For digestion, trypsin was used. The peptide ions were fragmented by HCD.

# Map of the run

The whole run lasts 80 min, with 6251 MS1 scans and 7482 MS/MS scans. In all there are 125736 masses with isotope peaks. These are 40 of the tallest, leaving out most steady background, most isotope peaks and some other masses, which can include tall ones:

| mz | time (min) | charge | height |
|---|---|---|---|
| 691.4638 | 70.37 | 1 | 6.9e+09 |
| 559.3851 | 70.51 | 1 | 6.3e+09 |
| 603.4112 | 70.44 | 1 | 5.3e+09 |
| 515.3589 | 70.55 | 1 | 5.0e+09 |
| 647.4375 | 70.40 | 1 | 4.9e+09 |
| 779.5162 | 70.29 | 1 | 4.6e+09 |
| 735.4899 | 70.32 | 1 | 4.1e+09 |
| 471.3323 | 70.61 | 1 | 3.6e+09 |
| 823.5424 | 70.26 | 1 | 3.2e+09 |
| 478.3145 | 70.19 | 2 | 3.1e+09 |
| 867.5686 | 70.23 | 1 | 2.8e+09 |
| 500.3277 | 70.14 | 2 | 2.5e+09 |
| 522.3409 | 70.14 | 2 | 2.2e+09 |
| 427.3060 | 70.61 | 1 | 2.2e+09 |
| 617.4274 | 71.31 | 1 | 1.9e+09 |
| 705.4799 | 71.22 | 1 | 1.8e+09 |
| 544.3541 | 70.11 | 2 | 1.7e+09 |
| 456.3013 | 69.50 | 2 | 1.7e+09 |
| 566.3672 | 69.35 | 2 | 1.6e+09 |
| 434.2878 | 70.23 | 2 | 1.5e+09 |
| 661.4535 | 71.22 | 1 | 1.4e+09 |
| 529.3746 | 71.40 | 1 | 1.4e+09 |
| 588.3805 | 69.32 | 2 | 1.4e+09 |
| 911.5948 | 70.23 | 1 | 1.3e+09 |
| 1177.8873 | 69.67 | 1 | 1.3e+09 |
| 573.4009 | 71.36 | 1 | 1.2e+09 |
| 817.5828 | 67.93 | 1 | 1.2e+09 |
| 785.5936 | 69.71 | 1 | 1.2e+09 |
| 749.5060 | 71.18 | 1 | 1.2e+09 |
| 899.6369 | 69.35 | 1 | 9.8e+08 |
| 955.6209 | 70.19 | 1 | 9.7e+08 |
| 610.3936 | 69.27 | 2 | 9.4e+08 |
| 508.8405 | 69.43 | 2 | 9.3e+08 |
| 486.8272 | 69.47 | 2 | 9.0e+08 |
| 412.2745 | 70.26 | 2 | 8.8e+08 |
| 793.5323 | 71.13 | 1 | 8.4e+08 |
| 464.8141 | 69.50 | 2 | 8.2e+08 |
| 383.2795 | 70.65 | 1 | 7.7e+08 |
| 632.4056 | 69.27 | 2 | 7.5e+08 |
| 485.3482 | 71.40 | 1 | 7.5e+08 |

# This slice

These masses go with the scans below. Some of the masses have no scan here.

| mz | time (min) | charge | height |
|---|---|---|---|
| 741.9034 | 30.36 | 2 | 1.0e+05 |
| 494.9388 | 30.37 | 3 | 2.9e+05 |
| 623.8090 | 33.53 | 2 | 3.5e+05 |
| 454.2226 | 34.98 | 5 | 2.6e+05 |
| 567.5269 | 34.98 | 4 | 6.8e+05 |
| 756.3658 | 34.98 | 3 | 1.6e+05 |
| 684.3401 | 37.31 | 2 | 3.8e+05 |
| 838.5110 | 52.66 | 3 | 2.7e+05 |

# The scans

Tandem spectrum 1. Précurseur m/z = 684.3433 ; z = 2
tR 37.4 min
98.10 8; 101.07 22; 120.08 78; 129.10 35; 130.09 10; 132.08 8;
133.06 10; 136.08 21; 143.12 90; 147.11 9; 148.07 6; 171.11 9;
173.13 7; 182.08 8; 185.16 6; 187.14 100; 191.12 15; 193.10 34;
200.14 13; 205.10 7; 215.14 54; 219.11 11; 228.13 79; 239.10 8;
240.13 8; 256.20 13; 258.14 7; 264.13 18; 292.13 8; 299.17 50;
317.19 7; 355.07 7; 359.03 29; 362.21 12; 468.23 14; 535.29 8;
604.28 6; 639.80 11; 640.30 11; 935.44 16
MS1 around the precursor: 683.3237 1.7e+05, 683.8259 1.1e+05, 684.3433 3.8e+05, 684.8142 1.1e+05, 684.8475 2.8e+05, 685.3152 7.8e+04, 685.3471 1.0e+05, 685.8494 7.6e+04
Fragment matches: 120.08 (immonium F); 129.10 (y1-H2O+); 130.09 (y1-NH3+); 147.11 (y1+); 187.14 (a2+); 215.14 (b2+); 258.14 (y2-H2O+); 362.21 (b3+); 468.23 (y8++); 935.44 (y8+)
Hits: {"TLFAPTNEAFEK": "60%"}

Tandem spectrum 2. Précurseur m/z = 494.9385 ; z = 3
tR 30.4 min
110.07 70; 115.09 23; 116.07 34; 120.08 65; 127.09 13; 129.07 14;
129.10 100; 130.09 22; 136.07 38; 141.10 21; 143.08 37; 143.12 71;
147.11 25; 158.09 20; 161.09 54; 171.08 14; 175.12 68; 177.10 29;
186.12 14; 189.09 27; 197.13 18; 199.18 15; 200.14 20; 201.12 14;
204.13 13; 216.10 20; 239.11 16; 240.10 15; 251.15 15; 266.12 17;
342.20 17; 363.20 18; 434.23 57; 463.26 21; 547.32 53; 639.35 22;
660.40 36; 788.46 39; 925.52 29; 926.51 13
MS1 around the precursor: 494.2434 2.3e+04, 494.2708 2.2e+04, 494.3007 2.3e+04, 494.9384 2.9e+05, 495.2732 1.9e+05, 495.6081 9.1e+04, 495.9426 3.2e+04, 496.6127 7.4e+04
Fragment matches: 110.07 (immonium H); 158.09 (y1-NH3+); 161.09 (a2+); 171.08 (b2-H2O+); 175.12 (y1+); 189.09 (b2+); 216.10 (int(SQ)); 251.15 (int(IH)); 266.12 (int(HQ)); 363.20 (y3+); 434.23 (y4+); 463.26 (y8++); 547.32 (y5+); 639.35 (y11-NH3++); 660.40 (y6+); 788.46 (y7+); 925.52 (y8+)
Hits: {"TSQQIHQILASTR": "99%"}

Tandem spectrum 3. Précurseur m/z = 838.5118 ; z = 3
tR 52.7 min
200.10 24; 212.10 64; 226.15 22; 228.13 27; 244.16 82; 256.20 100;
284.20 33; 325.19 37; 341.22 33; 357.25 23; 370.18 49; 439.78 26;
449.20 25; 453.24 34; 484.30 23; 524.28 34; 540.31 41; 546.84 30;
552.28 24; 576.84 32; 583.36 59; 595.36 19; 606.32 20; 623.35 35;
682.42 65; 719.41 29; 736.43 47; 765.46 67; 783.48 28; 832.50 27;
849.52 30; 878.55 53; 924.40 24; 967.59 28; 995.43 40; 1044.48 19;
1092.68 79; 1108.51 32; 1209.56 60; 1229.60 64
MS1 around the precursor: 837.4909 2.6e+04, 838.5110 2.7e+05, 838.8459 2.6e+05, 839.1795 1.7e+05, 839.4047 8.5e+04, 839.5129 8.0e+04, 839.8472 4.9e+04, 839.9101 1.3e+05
Fragment matches: 200.10 (int(AQ)); 212.10 (int(PN)); 226.15 (b4-H2O++); 228.13 (int(NI)); 244.16 (y2+); 284.20 (int(LLG)); 325.19 (int(LPN)); 341.22 (int(LLGG)); 357.25 (y3+); 439.78 (b9-H2O++); 453.24 (int(PNIQ)); 484.30 (b10++); 524.28 (int(PNIQA)); 546.84 (y10++); 576.84 (b12++); 583.36 (b6+); 623.35 (int(PNIQAV)); 682.42 (b7+); 765.46 (b8-H2O+); 783.48 (b8+); 832.50 (precursor-H2O+++); 878.55 (b9-H2O+); 967.59 (b10+); 1092.68 (y10+)
Hits: {"NKLLGGVTIAQGGVLPNIQAVLLPK": "90%"}

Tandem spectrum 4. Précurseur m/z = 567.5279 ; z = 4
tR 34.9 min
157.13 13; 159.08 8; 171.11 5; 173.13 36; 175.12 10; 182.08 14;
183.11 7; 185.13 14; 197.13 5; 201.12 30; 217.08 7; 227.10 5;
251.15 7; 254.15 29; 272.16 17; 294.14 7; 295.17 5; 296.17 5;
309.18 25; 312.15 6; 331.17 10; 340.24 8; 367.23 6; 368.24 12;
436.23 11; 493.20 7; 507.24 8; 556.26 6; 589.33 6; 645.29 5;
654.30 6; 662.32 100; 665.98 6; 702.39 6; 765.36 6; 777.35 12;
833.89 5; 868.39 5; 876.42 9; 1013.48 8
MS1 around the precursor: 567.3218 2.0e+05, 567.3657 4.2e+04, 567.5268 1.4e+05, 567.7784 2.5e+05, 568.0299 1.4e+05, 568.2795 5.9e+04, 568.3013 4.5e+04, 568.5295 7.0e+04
Fragment matches: 159.08 (b2+); 173.13 (int(SL-CO)); 175.12 (y1+); 183.11 (int(SL-H2O)); 201.12 (int(SL)); 217.08 (int(SE)); 227.10 (int(PE)); 251.15 (int(LH)); 254.15 (b3-H2O+); 272.16 (b3+); 312.15 (int(VDP)); 436.23 (y3+); 507.24 (y8++); 556.26 (y13+++); 645.29 (y5-NH3+); 662.32 (y5+); 665.98 (y16+++); 765.36 (y12++); 777.35 (y6+); 833.89 (y13++); 876.42 (y7+); 1013.48 (y8+)
Hits: {"ASLSELHC[+57.0215]DKLHVDPENFR": "99%"}

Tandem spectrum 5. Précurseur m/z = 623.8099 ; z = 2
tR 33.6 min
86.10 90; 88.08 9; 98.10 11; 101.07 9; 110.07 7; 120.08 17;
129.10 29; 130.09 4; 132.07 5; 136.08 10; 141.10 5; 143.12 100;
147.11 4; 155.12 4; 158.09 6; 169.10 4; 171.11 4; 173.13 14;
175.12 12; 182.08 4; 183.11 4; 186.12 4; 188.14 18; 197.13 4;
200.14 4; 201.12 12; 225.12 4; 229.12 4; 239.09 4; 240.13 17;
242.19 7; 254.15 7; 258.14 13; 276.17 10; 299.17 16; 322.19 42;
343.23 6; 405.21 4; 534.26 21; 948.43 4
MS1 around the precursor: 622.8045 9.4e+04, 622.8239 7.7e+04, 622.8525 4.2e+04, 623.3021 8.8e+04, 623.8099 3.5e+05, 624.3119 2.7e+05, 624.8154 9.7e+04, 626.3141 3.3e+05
Fragment matches: 86.10 (immonium L/I); 101.07 (immonium Q); 120.08 (immonium F); 143.12 (a1+); 158.09 (y1-NH3+); 171.11 (b1+); 175.12 (y1+); 299.17 (b2+); 322.19 (y2+); 534.26 (y4+); 948.43 (y8+)
Hits: {"[+57.0215]-IQIEGDPDFR": "90%"}

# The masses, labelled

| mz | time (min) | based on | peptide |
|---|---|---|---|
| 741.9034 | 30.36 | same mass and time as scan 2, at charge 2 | TSQQIHQILASTR |
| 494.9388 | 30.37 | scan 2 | TSQQIHQILASTR |
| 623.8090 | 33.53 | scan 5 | [+57.0215]-IQIEGDPDFR |
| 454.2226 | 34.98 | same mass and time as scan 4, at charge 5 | ASLSELHC[+57.0215]DKLHVDPENFR |
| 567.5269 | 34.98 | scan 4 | ASLSELHC[+57.0215]DKLHVDPENFR |
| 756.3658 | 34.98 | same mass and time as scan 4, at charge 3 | ASLSELHC[+57.0215]DKLHVDPENFR |
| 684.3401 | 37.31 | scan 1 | TLFAPTNEAFEK (uncertain) |
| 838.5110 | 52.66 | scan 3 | NKLLGGVTIAQGGVLPNIQAVLLPK |